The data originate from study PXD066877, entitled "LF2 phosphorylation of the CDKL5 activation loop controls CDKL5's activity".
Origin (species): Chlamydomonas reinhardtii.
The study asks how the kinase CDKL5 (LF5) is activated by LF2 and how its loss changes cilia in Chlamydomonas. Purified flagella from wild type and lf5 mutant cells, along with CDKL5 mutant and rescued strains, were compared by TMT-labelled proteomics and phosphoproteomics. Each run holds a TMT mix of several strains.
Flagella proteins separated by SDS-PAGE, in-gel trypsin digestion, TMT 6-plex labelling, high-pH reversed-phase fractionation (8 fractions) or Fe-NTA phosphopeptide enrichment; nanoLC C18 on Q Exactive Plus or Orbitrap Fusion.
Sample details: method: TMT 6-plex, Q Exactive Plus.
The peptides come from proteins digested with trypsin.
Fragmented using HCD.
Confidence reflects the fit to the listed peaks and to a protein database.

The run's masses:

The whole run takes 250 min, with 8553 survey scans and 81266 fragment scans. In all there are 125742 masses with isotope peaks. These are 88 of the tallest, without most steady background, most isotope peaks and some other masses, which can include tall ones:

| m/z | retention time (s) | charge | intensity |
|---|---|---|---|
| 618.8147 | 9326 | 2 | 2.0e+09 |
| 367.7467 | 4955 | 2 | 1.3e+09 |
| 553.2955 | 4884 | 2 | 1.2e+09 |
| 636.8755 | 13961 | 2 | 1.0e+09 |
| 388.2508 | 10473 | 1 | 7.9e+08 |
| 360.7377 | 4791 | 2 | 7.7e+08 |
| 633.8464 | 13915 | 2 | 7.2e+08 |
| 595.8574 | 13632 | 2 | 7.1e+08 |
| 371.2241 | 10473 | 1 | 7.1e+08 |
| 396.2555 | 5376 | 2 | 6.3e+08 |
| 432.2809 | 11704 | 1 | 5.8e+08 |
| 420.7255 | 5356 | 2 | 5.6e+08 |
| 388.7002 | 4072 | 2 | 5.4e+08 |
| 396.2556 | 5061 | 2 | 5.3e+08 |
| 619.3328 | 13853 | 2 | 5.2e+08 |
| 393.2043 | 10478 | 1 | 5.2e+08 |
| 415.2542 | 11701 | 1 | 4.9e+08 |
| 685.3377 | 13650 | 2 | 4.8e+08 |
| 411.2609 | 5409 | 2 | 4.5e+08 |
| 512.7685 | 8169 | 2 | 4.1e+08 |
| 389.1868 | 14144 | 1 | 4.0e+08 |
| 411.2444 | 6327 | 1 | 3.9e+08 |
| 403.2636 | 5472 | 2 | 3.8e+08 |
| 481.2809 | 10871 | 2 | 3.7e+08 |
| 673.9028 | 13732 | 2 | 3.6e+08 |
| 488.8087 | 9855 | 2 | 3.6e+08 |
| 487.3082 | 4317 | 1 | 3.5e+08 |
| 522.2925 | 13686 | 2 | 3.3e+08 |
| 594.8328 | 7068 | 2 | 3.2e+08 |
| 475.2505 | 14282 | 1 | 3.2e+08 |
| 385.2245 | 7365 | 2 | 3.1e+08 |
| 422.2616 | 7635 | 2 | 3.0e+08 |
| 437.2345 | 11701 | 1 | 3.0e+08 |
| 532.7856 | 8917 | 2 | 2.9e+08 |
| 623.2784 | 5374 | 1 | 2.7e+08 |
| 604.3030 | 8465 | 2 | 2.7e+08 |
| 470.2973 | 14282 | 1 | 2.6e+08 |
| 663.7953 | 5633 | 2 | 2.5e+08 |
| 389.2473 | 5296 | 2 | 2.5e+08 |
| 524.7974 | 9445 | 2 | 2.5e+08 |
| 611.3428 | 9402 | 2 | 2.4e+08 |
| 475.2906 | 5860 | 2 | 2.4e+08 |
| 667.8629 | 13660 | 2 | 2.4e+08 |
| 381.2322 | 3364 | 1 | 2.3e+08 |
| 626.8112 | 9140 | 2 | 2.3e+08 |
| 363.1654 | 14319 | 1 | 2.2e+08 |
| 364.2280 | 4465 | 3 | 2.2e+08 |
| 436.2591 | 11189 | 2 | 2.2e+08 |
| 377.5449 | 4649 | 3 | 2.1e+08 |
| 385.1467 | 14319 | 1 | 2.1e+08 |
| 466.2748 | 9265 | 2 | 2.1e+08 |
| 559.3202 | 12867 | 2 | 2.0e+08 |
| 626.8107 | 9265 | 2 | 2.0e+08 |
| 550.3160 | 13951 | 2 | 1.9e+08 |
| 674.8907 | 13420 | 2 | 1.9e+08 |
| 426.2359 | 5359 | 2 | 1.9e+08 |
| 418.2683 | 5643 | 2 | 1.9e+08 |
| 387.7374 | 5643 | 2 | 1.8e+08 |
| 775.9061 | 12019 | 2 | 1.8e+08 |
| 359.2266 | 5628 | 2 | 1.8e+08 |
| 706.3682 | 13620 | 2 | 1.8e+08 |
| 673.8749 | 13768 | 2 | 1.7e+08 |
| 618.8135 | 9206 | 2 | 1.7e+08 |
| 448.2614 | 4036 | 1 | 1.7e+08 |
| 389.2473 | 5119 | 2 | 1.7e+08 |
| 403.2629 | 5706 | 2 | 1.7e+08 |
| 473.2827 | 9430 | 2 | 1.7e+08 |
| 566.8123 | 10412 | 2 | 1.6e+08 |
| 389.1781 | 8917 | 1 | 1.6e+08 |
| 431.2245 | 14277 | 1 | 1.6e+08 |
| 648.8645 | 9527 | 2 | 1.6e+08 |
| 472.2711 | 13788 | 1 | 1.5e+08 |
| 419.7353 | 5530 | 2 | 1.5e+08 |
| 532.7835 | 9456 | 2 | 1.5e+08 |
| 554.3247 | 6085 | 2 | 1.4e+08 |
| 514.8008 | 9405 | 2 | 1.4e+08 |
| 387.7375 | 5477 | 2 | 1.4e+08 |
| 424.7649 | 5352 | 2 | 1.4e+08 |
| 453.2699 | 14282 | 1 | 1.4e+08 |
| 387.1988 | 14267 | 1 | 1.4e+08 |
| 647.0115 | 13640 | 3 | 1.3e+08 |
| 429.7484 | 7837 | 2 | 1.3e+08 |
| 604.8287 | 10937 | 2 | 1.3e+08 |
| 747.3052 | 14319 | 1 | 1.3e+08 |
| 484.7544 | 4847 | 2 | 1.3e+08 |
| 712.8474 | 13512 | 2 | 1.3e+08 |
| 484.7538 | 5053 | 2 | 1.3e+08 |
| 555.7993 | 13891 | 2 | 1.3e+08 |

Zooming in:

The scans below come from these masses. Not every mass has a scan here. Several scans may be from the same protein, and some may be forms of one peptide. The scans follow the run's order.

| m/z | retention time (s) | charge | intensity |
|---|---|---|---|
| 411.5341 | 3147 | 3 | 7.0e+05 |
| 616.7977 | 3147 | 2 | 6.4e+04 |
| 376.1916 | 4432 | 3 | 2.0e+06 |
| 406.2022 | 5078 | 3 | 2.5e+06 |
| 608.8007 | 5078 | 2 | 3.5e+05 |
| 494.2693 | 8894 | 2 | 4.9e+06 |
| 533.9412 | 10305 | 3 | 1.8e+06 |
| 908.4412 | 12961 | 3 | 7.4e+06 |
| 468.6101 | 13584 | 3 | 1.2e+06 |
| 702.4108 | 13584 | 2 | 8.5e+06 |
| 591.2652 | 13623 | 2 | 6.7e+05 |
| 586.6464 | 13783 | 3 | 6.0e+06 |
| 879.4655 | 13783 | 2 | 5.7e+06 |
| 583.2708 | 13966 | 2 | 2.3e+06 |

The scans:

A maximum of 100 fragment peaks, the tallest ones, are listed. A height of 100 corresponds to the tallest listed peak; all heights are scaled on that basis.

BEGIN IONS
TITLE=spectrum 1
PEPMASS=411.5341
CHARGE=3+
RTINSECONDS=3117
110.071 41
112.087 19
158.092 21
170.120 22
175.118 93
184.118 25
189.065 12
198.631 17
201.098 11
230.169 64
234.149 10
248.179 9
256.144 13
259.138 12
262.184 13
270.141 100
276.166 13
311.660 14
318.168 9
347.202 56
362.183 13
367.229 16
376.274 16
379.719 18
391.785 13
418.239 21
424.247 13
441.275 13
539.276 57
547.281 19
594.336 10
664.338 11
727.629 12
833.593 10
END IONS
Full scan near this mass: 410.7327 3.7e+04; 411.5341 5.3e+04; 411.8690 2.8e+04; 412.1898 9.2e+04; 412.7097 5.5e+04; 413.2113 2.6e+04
Plausible peptides:
1. (tmt)-HGDM(ox)EAATR (99%)
Source protein: Uncharacterized protein (CHLRE_16g674300v5, A8J3J0)
Ion assignments: 110.071 = imm H | 112.087 = imm R-NH3 | 158.092 = y1-NH3 | 175.118 = y1 | 184.118 = b1²⁺ | 230.169 = whole tag | 259.138 = y2-NH3 | 270.141 = b3²⁺ | 276.166 = y2 | 347.202 = y3 | 367.229 = b1 | 418.239 = y4 | 424.247 = b2 | 539.276 = b3 | 547.281 = y5

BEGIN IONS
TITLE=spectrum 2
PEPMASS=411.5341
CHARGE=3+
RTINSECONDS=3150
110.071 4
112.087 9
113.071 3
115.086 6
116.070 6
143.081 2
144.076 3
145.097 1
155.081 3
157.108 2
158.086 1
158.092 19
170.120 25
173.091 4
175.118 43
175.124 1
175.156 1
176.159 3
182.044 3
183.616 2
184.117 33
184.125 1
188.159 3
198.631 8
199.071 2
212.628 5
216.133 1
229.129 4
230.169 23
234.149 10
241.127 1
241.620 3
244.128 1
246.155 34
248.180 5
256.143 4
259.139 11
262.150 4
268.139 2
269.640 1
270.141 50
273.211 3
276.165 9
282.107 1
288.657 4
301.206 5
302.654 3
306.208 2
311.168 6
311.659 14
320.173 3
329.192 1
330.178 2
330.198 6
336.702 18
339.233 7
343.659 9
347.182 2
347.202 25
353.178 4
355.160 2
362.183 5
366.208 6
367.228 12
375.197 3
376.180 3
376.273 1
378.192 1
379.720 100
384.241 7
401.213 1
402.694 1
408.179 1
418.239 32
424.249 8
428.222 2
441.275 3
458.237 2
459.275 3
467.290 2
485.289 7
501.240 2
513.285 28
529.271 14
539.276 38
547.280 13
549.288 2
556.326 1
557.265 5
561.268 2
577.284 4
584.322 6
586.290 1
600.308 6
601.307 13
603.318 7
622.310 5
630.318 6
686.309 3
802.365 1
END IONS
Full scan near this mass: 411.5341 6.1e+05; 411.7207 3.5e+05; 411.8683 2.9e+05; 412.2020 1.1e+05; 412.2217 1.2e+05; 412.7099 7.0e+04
The same precursor as scan 1. Shared peaks include scan 1's b2, b3, b3²⁺, y1, y2, y3, y4 and y5.
Plausible peptides:
1. (tmt)-HGDM(ox)EAATR (99%)
Source protein: Uncharacterized protein (CHLRE_16g674300v5, A8J3J0)
Ion assignments: 110.071 = imm H | 112.087 = imm R-NH3 | 115.086 = internal AA-CO | 143.081 = internal AA | 145.097 = internal AT-CO | 155.081 = internal AT-H2O | 157.108 = y1-H2O | 158.092 = y1-NH3 | 173.091 = internal AT | 175.118 = y1 | 184.117 = b1²⁺ | 212.628 = b2²⁺ | 230.169 = whole tag | 244.128 = internal AAT | 259.139 = y2-NH3 | 270.141 = b3²⁺ | 276.165 = y2 | 329.192 = y3-H2O | 330.178 = y3-NH3 | 339.233 = a1 | 343.659 = b4²⁺ | 347.202 = y3 | 367.228 = b1 | 401.213 = y4-NH3 | 408.179 = b5²⁺ | 418.239 = y4 | 424.249 = b2 | 529.271 = y5-H2O | 539.276 = b3 | 547.280 = y5 | 622.310 = b4-CH4SO | 630.318 = y6-CH4SO | 686.309 = b4 | 802.365 = y8-CH4SO

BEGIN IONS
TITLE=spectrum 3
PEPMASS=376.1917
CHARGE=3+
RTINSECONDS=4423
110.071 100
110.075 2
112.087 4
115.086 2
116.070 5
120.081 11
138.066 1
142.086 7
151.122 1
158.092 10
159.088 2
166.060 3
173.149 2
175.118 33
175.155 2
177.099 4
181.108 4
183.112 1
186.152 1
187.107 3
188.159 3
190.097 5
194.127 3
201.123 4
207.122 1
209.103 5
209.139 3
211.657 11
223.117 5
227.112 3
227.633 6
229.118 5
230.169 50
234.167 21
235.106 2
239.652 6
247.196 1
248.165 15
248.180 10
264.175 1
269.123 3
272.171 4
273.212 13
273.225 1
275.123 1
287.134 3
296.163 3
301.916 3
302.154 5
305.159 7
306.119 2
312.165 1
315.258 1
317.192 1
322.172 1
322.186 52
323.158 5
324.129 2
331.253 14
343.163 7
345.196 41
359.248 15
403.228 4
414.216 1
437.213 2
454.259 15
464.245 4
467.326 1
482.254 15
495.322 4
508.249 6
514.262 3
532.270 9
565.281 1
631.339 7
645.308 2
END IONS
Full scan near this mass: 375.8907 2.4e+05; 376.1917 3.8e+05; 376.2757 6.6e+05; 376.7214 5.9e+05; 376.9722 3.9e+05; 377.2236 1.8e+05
Plausible peptides:
1. (tmt)-DHHADFR (90%)
Source protein: Flagellar associated protein (CHLRE_12g536600v5, A0A2K3D574)
Ion assignments: 110.071 = imm H | 112.087 = imm R-NH3 | 120.081 = imm F | 158.092 = y1-NH3 | 175.118 = y1 | 181.108 = internal HA-CO | 209.103 = internal HA | 230.169 = whole tag | 275.123 = internal HH | 305.159 = y2-NH3 | 322.186 = y2 | 323.158 = y5²⁺ | 324.129 = internal HAD | 345.196 = b1 | 437.213 = y3 | 454.259 = a2 | 464.245 = b2-H2O | 482.254 = b2 | 508.249 = y4 | 645.308 = y5

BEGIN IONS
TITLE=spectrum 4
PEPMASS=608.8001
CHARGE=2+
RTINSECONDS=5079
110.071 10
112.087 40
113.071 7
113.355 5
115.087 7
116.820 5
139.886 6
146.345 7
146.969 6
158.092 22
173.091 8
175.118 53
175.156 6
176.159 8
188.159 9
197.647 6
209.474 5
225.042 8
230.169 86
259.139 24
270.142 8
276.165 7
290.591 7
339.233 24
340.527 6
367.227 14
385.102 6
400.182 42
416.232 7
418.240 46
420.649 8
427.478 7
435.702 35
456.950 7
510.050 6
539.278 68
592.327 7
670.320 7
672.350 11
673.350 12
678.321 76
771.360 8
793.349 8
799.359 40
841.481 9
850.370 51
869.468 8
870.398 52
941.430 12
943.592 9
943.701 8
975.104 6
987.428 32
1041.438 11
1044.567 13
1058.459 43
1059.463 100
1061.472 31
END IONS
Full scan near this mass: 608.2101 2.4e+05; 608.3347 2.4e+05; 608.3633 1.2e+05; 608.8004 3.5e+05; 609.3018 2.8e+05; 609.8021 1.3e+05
Compared with scan 1, this peptide measures about 15.99 Da lighter. Recurring here: that scan's b1, b3, y1, y2 and y4.
Plausible peptides:
1. (tmt)-HGDMEAATR (99%)
Source protein: Uncharacterized protein (CHLRE_16g674300v5, A8J3J0)
Ion assignments: 110.071 = imm H | 112.087 = imm R-NH3 | 158.092 = y1-NH3 | 173.091 = internal AT | 175.118 = y1 | 230.169 = whole tag | 259.139 = y2-NH3 | 276.165 = y2 | 339.233 = a1 | 367.227 = b1 | 400.182 = b5²⁺ | 418.240 = y4 | 435.702 = b6²⁺ | 539.278 = b3 | 670.320 = b4 | 678.321 = y6 | 771.360 = a5 | 793.349 = y7 | 799.359 = b5 | 850.370 = y8 | 870.398 = b6 | 941.430 = b7

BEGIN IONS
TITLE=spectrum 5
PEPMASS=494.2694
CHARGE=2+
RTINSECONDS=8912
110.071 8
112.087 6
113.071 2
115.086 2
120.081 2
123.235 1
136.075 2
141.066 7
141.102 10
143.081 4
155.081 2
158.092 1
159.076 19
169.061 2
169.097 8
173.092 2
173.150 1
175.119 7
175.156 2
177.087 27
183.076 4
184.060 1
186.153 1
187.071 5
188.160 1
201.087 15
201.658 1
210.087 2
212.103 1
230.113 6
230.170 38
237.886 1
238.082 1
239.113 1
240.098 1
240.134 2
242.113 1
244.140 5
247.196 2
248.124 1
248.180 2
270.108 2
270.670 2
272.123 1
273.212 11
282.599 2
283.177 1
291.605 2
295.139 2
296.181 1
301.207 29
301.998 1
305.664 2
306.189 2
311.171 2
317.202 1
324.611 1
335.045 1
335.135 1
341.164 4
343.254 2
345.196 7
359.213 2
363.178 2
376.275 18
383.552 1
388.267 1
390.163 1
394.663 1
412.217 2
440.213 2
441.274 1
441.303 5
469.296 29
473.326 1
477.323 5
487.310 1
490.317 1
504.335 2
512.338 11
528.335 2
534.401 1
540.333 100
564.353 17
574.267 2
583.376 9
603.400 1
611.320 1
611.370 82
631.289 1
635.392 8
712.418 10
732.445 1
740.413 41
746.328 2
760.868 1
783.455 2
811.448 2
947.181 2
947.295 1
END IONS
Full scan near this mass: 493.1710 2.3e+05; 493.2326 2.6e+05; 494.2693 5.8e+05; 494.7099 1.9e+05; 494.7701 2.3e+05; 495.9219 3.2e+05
Plausible peptides:
1. (tmt)-APAAAEASA (80%)
Source protein: Uncharacterized protein (CHLRE_16g674300v5, A8J3J0), if the peptide is right
Ion assignments: 115.086 = internal AA-CO | 141.102 = internal PA-CO | 143.081 = internal AA | 159.076 = y2-H2O | 169.097 = internal PA | 173.092 = internal AE-CO | 177.087 = y2 | 183.076 = internal AE-H2O | 201.087 = internal AE | 230.113 = y3-H2O | 230.170 = whole tag | 240.134 = internal PAA | 248.124 = y3 | 272.123 = internal AAE | 273.212 = a1 | 301.207 = b1 | 311.171 = internal PAAA | 440.213 = internal PAAAE | 441.303 = a3 | 469.296 = b3 | 512.338 = a4 | 540.333 = b4 | 583.376 = a5 | 611.370 = b5 | 712.418 = a6 | 740.413 = b6 | 783.455 = a7 | 811.448 = b7

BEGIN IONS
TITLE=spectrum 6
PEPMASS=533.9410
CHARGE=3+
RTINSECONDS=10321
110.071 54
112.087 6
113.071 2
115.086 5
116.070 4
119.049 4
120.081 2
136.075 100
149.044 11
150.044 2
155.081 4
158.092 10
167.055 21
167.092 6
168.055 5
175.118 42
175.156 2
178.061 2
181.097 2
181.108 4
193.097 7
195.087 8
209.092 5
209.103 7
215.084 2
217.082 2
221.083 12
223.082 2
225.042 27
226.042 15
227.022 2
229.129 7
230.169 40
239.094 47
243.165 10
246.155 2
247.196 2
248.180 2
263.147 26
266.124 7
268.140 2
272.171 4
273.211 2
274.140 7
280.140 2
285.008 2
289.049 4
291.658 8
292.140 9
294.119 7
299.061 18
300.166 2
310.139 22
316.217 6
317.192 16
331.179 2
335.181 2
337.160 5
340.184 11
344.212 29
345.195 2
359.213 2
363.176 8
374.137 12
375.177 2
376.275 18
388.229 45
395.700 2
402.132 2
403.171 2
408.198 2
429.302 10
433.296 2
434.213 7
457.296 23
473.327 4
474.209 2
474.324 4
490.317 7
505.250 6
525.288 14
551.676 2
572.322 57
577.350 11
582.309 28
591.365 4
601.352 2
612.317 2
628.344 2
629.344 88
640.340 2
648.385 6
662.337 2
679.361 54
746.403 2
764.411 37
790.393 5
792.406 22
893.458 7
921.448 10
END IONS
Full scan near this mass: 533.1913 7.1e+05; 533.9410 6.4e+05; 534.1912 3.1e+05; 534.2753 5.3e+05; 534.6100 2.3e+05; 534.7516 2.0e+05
Plausible peptides:
1. (tmt)-NLDGYEPGHAAAR (99%)
Source protein: Flagellar associated protein (CHLRE_12g536600v5, A0A2K3D574)
Ion assignments: 110.071 = imm H | 112.087 = imm R-NH3 | 136.075 = imm Y | 155.081 = internal PG | 158.092 = y1-NH3 | 167.092 = internal GH-CO | 175.118 = y1 | 181.108 = internal HA-CO | 195.087 = internal GH | 209.103 = internal HA | 229.129 = y2-NH3 | 230.169 = whole tag | 246.155 = y2 | 263.147 = y5²⁺ | 266.124 = internal GHA | 280.140 = internal HAA | 291.658 = y6²⁺ | 292.140 = internal PGH | 300.166 = y3-NH3 | 316.217 = a1 | 317.192 = y3 | 337.160 = internal GHAA | 340.184 = y7²⁺ | 344.212 = b1 | 363.176 = internal PGHA | 388.229 = y4 | 395.700 = y8-H2O²⁺ | 429.302 = a2 | 434.213 = internal PGHAA | 457.296 = b2 | 505.250 = internal PGHAAA | 525.288 = y5 | 572.322 = b3 | 582.309 = y6 | 601.352 = a4 | 612.317 = b4-NH3 | 629.344 = b4 | 662.337 = y7-NH3 | 679.361 = y7 | 764.411 = a5 | 790.393 = y8-H2O | 792.406 = b5 | 893.458 = a6 | 921.448 = b6

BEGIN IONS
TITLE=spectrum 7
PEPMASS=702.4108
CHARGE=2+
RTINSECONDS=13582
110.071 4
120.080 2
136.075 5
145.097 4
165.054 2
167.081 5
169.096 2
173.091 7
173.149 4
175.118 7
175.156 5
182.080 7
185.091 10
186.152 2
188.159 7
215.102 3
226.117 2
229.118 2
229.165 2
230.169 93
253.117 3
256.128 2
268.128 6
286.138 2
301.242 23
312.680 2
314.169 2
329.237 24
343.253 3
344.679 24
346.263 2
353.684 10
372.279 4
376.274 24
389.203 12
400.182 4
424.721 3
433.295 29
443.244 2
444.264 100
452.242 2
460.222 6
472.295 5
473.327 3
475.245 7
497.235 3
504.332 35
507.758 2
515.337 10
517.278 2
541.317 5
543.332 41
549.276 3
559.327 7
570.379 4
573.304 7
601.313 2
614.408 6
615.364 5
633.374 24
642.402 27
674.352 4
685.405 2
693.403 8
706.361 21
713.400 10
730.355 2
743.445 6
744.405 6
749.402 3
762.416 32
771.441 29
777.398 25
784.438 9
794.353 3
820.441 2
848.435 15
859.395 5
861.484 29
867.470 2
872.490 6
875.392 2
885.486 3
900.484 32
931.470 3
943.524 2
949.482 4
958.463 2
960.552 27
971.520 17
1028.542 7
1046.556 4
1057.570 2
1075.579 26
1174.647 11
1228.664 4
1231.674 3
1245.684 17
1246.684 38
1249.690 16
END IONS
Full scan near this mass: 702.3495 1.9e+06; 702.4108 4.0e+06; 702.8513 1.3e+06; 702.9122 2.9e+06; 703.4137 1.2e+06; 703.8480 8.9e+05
Plausible peptides:
1. (tmt)-VDVVEEAGK(tmt) (99%)
Source protein: Flagellar associated protein (CHLRE_12g536600v5, A0A2K3D574)
Ion assignments: 215.102 = internal DV | 229.118 = internal VE | 230.169 = whole tag | 301.242 = a1 | 314.169 = internal DVV | 329.237 = b1 | 376.274 = y1 | 433.295 = y2 | 444.264 = b2 | 504.332 = y3 | 515.337 = a3 | 543.332 = b3 | 614.408 = a4 | 615.364 = y4-H2O | 633.374 = y4 | 642.402 = b4 | 693.403 = precursor-H2O²⁺ | 743.445 = a5 | 744.405 = y5-H2O | 762.416 = y5 | 771.441 = b5 | 861.484 = y6 | 872.490 = a6 | 900.484 = b6 | 943.524 = y7-NH3 | 960.552 = y7 | 971.520 = b7 | 1028.542 = b8 | 1057.570 = y8-H2O | 1075.579 = y8
Probably co-isolated: (tmt)-LESM(ox)AATTTAY (2+, m/z 702.35): 182.080 = y1 | 253.117 = y2 | 472.295 = b2 | 559.327 = b3 | 706.361 = b4 | 777.398 = b5 | 848.435 = b6 | 949.482 = b7

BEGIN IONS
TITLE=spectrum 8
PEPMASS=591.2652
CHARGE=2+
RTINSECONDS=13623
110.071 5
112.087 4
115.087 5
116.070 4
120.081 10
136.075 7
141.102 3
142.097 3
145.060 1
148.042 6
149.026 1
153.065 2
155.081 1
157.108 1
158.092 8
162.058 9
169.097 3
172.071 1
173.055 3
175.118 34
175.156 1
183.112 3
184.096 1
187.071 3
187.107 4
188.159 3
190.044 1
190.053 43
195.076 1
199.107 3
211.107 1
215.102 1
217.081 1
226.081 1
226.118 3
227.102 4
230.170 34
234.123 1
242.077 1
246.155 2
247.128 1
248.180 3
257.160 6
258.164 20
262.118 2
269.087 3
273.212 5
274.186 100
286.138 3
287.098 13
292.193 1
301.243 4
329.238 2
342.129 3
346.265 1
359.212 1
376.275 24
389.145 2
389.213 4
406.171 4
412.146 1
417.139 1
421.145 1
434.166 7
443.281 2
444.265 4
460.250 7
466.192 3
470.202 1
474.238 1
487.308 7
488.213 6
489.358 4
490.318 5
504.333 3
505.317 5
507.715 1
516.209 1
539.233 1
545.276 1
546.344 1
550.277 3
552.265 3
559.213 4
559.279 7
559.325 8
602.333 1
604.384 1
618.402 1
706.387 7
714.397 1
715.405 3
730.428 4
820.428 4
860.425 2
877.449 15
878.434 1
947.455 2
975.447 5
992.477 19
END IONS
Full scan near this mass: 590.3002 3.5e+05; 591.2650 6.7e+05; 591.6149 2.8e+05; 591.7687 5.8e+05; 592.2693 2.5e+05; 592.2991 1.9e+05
Plausible peptides:
1. (ac)-M(ox)DGNFVADVR (99%)
Source protein: Flagellar associated protein (CHLRE_12g536600v5, A0A2K3D574)
Ion assignments: 112.087 = imm R-NH3 | 120.081 = imm F | 145.060 = internal DG-CO | 157.108 = y1-H2O | 158.092 = y1-NH3 | 162.058 = a1 | 172.071 = internal GN | 173.055 = internal DG | 175.118 = y1 | 187.071 = internal AD | 187.107 = internal DV-CO | 190.053 = b1 | 215.102 = internal DV | 234.123 = internal NF-CO | 257.160 = y2-NH3 | 262.118 = internal NF | 274.186 = y2 | 286.138 = internal VAD | 287.098 = internal DGN | 389.213 = y3 | 412.146 = b4-CH4SO | 434.166 = internal DGNF | 460.250 = y4 | 559.213 = b5-CH4SO | 706.387 = y6 | 820.428 = y7 | 860.425 = y8-NH3 | 877.449 = y8 | 975.447 = y9-NH3 | 992.477 = y9

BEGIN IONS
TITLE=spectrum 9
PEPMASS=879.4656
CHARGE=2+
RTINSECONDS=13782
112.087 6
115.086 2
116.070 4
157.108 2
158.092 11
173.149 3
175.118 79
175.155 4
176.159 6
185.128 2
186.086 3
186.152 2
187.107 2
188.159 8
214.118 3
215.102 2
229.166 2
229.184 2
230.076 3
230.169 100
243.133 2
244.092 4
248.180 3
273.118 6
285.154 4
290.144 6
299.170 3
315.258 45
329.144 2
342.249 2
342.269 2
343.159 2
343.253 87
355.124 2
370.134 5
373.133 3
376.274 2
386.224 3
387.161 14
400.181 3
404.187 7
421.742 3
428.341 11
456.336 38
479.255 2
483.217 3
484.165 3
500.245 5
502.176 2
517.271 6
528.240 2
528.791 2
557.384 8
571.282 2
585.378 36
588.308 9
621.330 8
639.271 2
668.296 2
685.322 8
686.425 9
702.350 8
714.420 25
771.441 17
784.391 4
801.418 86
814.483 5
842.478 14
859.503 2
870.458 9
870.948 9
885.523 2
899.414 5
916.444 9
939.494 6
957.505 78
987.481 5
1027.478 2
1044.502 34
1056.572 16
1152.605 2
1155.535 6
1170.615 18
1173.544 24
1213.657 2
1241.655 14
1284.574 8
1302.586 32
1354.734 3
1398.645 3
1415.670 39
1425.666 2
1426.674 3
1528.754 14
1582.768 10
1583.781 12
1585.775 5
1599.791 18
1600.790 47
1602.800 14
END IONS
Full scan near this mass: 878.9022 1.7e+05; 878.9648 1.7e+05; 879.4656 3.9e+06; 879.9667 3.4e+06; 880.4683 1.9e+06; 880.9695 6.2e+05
Plausible peptides:
1. (tmt)-LIEEGADVNALNDR (99%)
Source protein: Uncharacterized protein (CHLRE_16g674300v5, A8J3J0)
Ion assignments: 112.087 = imm R-NH3 | 157.108 = y1-H2O | 158.092 = y1-NH3 | 175.118 = y1 | 185.128 = internal AL | 186.086 = internal NA | 187.107 = internal DV-CO | 214.118 = internal VN | 215.102 = internal DV | 230.076 = internal ND | 230.169 = whole tag | 243.133 = internal IE | 244.092 = internal GAD | 273.118 = y2-NH3 | 285.154 = internal VNA | 290.144 = y2 | 299.170 = internal NAL | 315.258 = a1 | 329.144 = internal DVN | 343.159 = internal LND | 343.253 = b1 | 373.133 = internal EGAD | 387.161 = y3-NH3 | 400.181 = internal ADVN | 404.187 = y3 | 428.341 = a2 | 456.336 = b2 | 500.245 = y4-NH3 | 517.271 = y4 | 557.384 = a3 | 571.282 = y5-NH3 | 585.378 = b3 | 588.308 = y5 | 685.322 = y6-NH3 | 686.425 = a4 | 702.350 = y6 | 714.420 = b4 | 771.441 = b5 | 784.391 = y7-NH3 | 801.418 = y7 | 814.483 = a6 | 842.478 = b6 | 870.458 = precursor-H2O²⁺ | 870.948 = precursor-NH3²⁺ | 899.414 = y8-NH3 | 916.444 = y8 | 939.494 = b7-H2O | 957.505 = b7 | 987.481 = y9 | 1027.478 = y10-NH3 | 1044.502 = y10 | 1056.572 = b8 | 1152.605 = b9-H2O | 1155.535 = y11-H2O | 1170.615 = b9 | 1173.544 = y11 | 1213.657 = a10 | 1241.655 = b10 | 1284.574 = y12-H2O | 1302.586 = y12 | 1354.734 = b11 | 1398.645 = y13-NH3 | 1415.670 = y13

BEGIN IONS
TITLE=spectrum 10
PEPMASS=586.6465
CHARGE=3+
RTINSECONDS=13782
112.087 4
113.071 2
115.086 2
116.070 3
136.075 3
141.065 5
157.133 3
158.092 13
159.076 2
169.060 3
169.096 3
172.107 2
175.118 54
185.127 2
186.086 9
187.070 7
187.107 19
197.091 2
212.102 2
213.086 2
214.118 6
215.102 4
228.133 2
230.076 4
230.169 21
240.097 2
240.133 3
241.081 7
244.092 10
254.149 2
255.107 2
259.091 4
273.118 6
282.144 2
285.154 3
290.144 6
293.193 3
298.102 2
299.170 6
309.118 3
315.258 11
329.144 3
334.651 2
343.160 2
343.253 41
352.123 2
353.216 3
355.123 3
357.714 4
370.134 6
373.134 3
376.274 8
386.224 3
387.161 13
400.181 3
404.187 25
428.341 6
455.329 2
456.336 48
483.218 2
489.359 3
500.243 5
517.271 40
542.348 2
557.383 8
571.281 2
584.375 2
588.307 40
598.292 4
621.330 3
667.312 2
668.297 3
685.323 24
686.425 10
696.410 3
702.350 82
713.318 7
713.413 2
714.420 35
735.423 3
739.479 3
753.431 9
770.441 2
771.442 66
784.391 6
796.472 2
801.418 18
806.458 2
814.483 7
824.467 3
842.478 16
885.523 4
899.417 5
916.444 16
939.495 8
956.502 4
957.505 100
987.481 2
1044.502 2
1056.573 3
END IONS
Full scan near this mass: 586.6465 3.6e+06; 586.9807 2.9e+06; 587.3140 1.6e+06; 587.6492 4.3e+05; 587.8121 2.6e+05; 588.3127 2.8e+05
Same neutral mass as scan 9, at another charge and at about the same time. Shared peaks include that scan's y3, y4, y5, y6, y7, y8, y9 and y10.
Plausible peptides:
1. (tmt)-LIEEGADVNALNDR (99%)
Source protein: Uncharacterized protein (CHLRE_16g674300v5, A8J3J0)
Ion assignments: 112.087 = imm R-NH3 | 157.133 = internal AL-CO | 158.092 = y1-NH3 | 159.076 = internal EG-CO | 169.060 = internal EG-H2O | 175.118 = y1 | 185.127 = internal AL | 186.086 = internal NA | 187.070 = internal EG | 187.107 = internal DV-CO | 214.118 = internal VN | 215.102 = internal DV | 228.133 = internal LN | 230.076 = internal ND | 230.169 = whole tag | 241.081 = internal EE-H2O | 244.092 = internal GAD | 259.091 = internal EE | 273.118 = y2-NH3 | 285.154 = internal VNA | 290.144 = y2 | 299.170 = internal NAL | 315.258 = a1 | 329.144 = internal DVN | 343.160 = internal LND | 343.253 = b1 | 373.134 = internal EGAD | 387.161 = y3-NH3 | 400.181 = internal ADVN | 404.187 = y3 | 428.341 = a2 | 456.336 = b2 | 500.243 = y4-NH3 | 517.271 = y4 | 557.383 = a3 | 571.281 = y5-NH3 | 588.307 = y5 | 685.323 = y6-NH3 | 686.425 = a4 | 696.410 = b4-H2O | 702.350 = y6 | 714.420 = b4 | 753.431 = b5-H2O | 771.442 = b5 | 784.391 = y7-NH3 | 801.418 = y7 | 814.483 = a6 | 824.467 = b6-H2O | 842.478 = b6 | 899.417 = y8-NH3 | 916.444 = y8 | 939.495 = b7-H2O | 957.505 = b7 | 987.481 = y9 | 1044.502 = y10 | 1056.573 = b8

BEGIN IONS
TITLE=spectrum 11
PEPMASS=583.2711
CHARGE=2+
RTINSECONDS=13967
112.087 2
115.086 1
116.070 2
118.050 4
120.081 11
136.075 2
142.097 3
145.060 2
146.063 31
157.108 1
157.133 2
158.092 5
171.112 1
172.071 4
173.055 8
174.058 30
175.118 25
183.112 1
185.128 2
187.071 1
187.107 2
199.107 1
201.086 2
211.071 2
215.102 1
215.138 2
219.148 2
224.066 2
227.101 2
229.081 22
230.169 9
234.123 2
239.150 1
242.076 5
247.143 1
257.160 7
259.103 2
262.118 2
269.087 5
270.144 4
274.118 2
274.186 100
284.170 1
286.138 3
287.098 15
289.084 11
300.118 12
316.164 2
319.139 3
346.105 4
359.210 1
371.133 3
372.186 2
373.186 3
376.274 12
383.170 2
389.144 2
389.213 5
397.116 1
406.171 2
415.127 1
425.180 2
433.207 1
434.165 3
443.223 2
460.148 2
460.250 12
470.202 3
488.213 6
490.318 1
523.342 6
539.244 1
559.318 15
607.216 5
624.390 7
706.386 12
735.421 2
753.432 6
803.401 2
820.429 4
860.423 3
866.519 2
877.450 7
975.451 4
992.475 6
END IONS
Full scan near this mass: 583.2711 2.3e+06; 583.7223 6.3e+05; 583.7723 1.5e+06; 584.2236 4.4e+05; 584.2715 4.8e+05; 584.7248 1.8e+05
Compared with scan 8, the neutral mass is about 15.99 Da lighter. The peaks in common include scan 8's y1, y2, y3, y4, y6, y7, y8 and y9.
Plausible peptides:
1. (ac)-MDGNFVADVR (99%)
Source protein: Flagellar associated protein (CHLRE_12g536600v5, A0A2K3D574)
Ion assignments: 112.087 = imm R-NH3 | 120.081 = imm F | 145.060 = internal DG-CO | 146.063 = a1 | 157.108 = y1-H2O | 158.092 = y1-NH3 | 171.112 = internal VA | 172.071 = internal GN | 173.055 = internal DG | 174.058 = b1 | 175.118 = y1 | 187.071 = internal AD | 187.107 = internal DV-CO | 215.102 = internal DV | 219.148 = internal FV-CO | 234.123 = internal NF-CO | 247.143 = internal FV | 257.160 = y2-NH3 | 262.118 = internal NF | 274.186 = y2 | 286.138 = internal VAD | 287.098 = internal DGN | 289.084 = b2 | 319.139 = internal GNF | 346.105 = b3 | 372.186 = y3-NH3 | 389.213 = y3 | 433.207 = internal FVAD | 434.165 = internal DGNF | 443.223 = y4-NH3 | 460.148 = b4 | 460.250 = y4 | 559.318 = y5 | 607.216 = b5 | 706.386 = y6 | 803.401 = y7-NH3 | 820.429 = y7 | 860.423 = y8-NH3 | 877.450 = y8 | 975.451 = y9-NH3 | 992.475 = y9

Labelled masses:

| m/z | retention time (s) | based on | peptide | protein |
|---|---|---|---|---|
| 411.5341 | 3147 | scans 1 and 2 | (tmt)-HGDM(ox)EAATR | Uncharacterized protein (A8J3J0) |
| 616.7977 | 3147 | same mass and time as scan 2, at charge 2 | (tmt)-HGDM(ox)EAATR | Uncharacterized protein (A8J3J0) |
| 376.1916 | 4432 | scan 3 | (tmt)-DHHADFR | Flagellar associated protein (A0A2K3D574) |
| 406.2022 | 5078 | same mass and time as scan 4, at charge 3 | (tmt)-HGDMEAATR | Uncharacterized protein (A8J3J0) |
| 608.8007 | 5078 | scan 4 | (tmt)-HGDMEAATR | Uncharacterized protein (A8J3J0) |
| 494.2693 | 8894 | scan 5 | (tmt)-APAAAEASA (uncertain) | Uncharacterized protein (A8J3J0), if the peptide is right |
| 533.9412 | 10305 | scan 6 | (tmt)-NLDGYEPGHAAAR | Flagellar associated protein (A0A2K3D574) |
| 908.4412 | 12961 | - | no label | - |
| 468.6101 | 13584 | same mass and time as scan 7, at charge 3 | (tmt)-VDVVEEAGK(tmt) | Flagellar associated protein (A0A2K3D574) |
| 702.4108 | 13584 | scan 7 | (tmt)-VDVVEEAGK(tmt) | Flagellar associated protein (A0A2K3D574) |
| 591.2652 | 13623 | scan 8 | (ac)-M(ox)DGNFVADVR | Flagellar associated protein (A0A2K3D574) |
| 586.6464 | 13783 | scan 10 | (tmt)-LIEEGADVNALNDR | Uncharacterized protein (A8J3J0) |
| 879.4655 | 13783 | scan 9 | (tmt)-LIEEGADVNALNDR | Uncharacterized protein (A8J3J0) |
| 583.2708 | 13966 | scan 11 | (ac)-MDGNFVADVR | Flagellar associated protein (A0A2K3D574) |

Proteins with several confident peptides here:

- Scans 1, 2, 4, 9 and 10: 2 peptides of Uncharacterized protein (CHLRE_16g674300v5, A8J3J0). These scans cover residues 183-205 of its 309 residues. Scan 5 may belong here too.
- Scans 3, 6, 7, 8 and 11: 4 peptides of Flagellar associated protein (CHLRE_12g536600v5, A0A2K3D574). These scans cover residues 1-10, 79-87, 187-193 and 348-360 of its 2520 residues.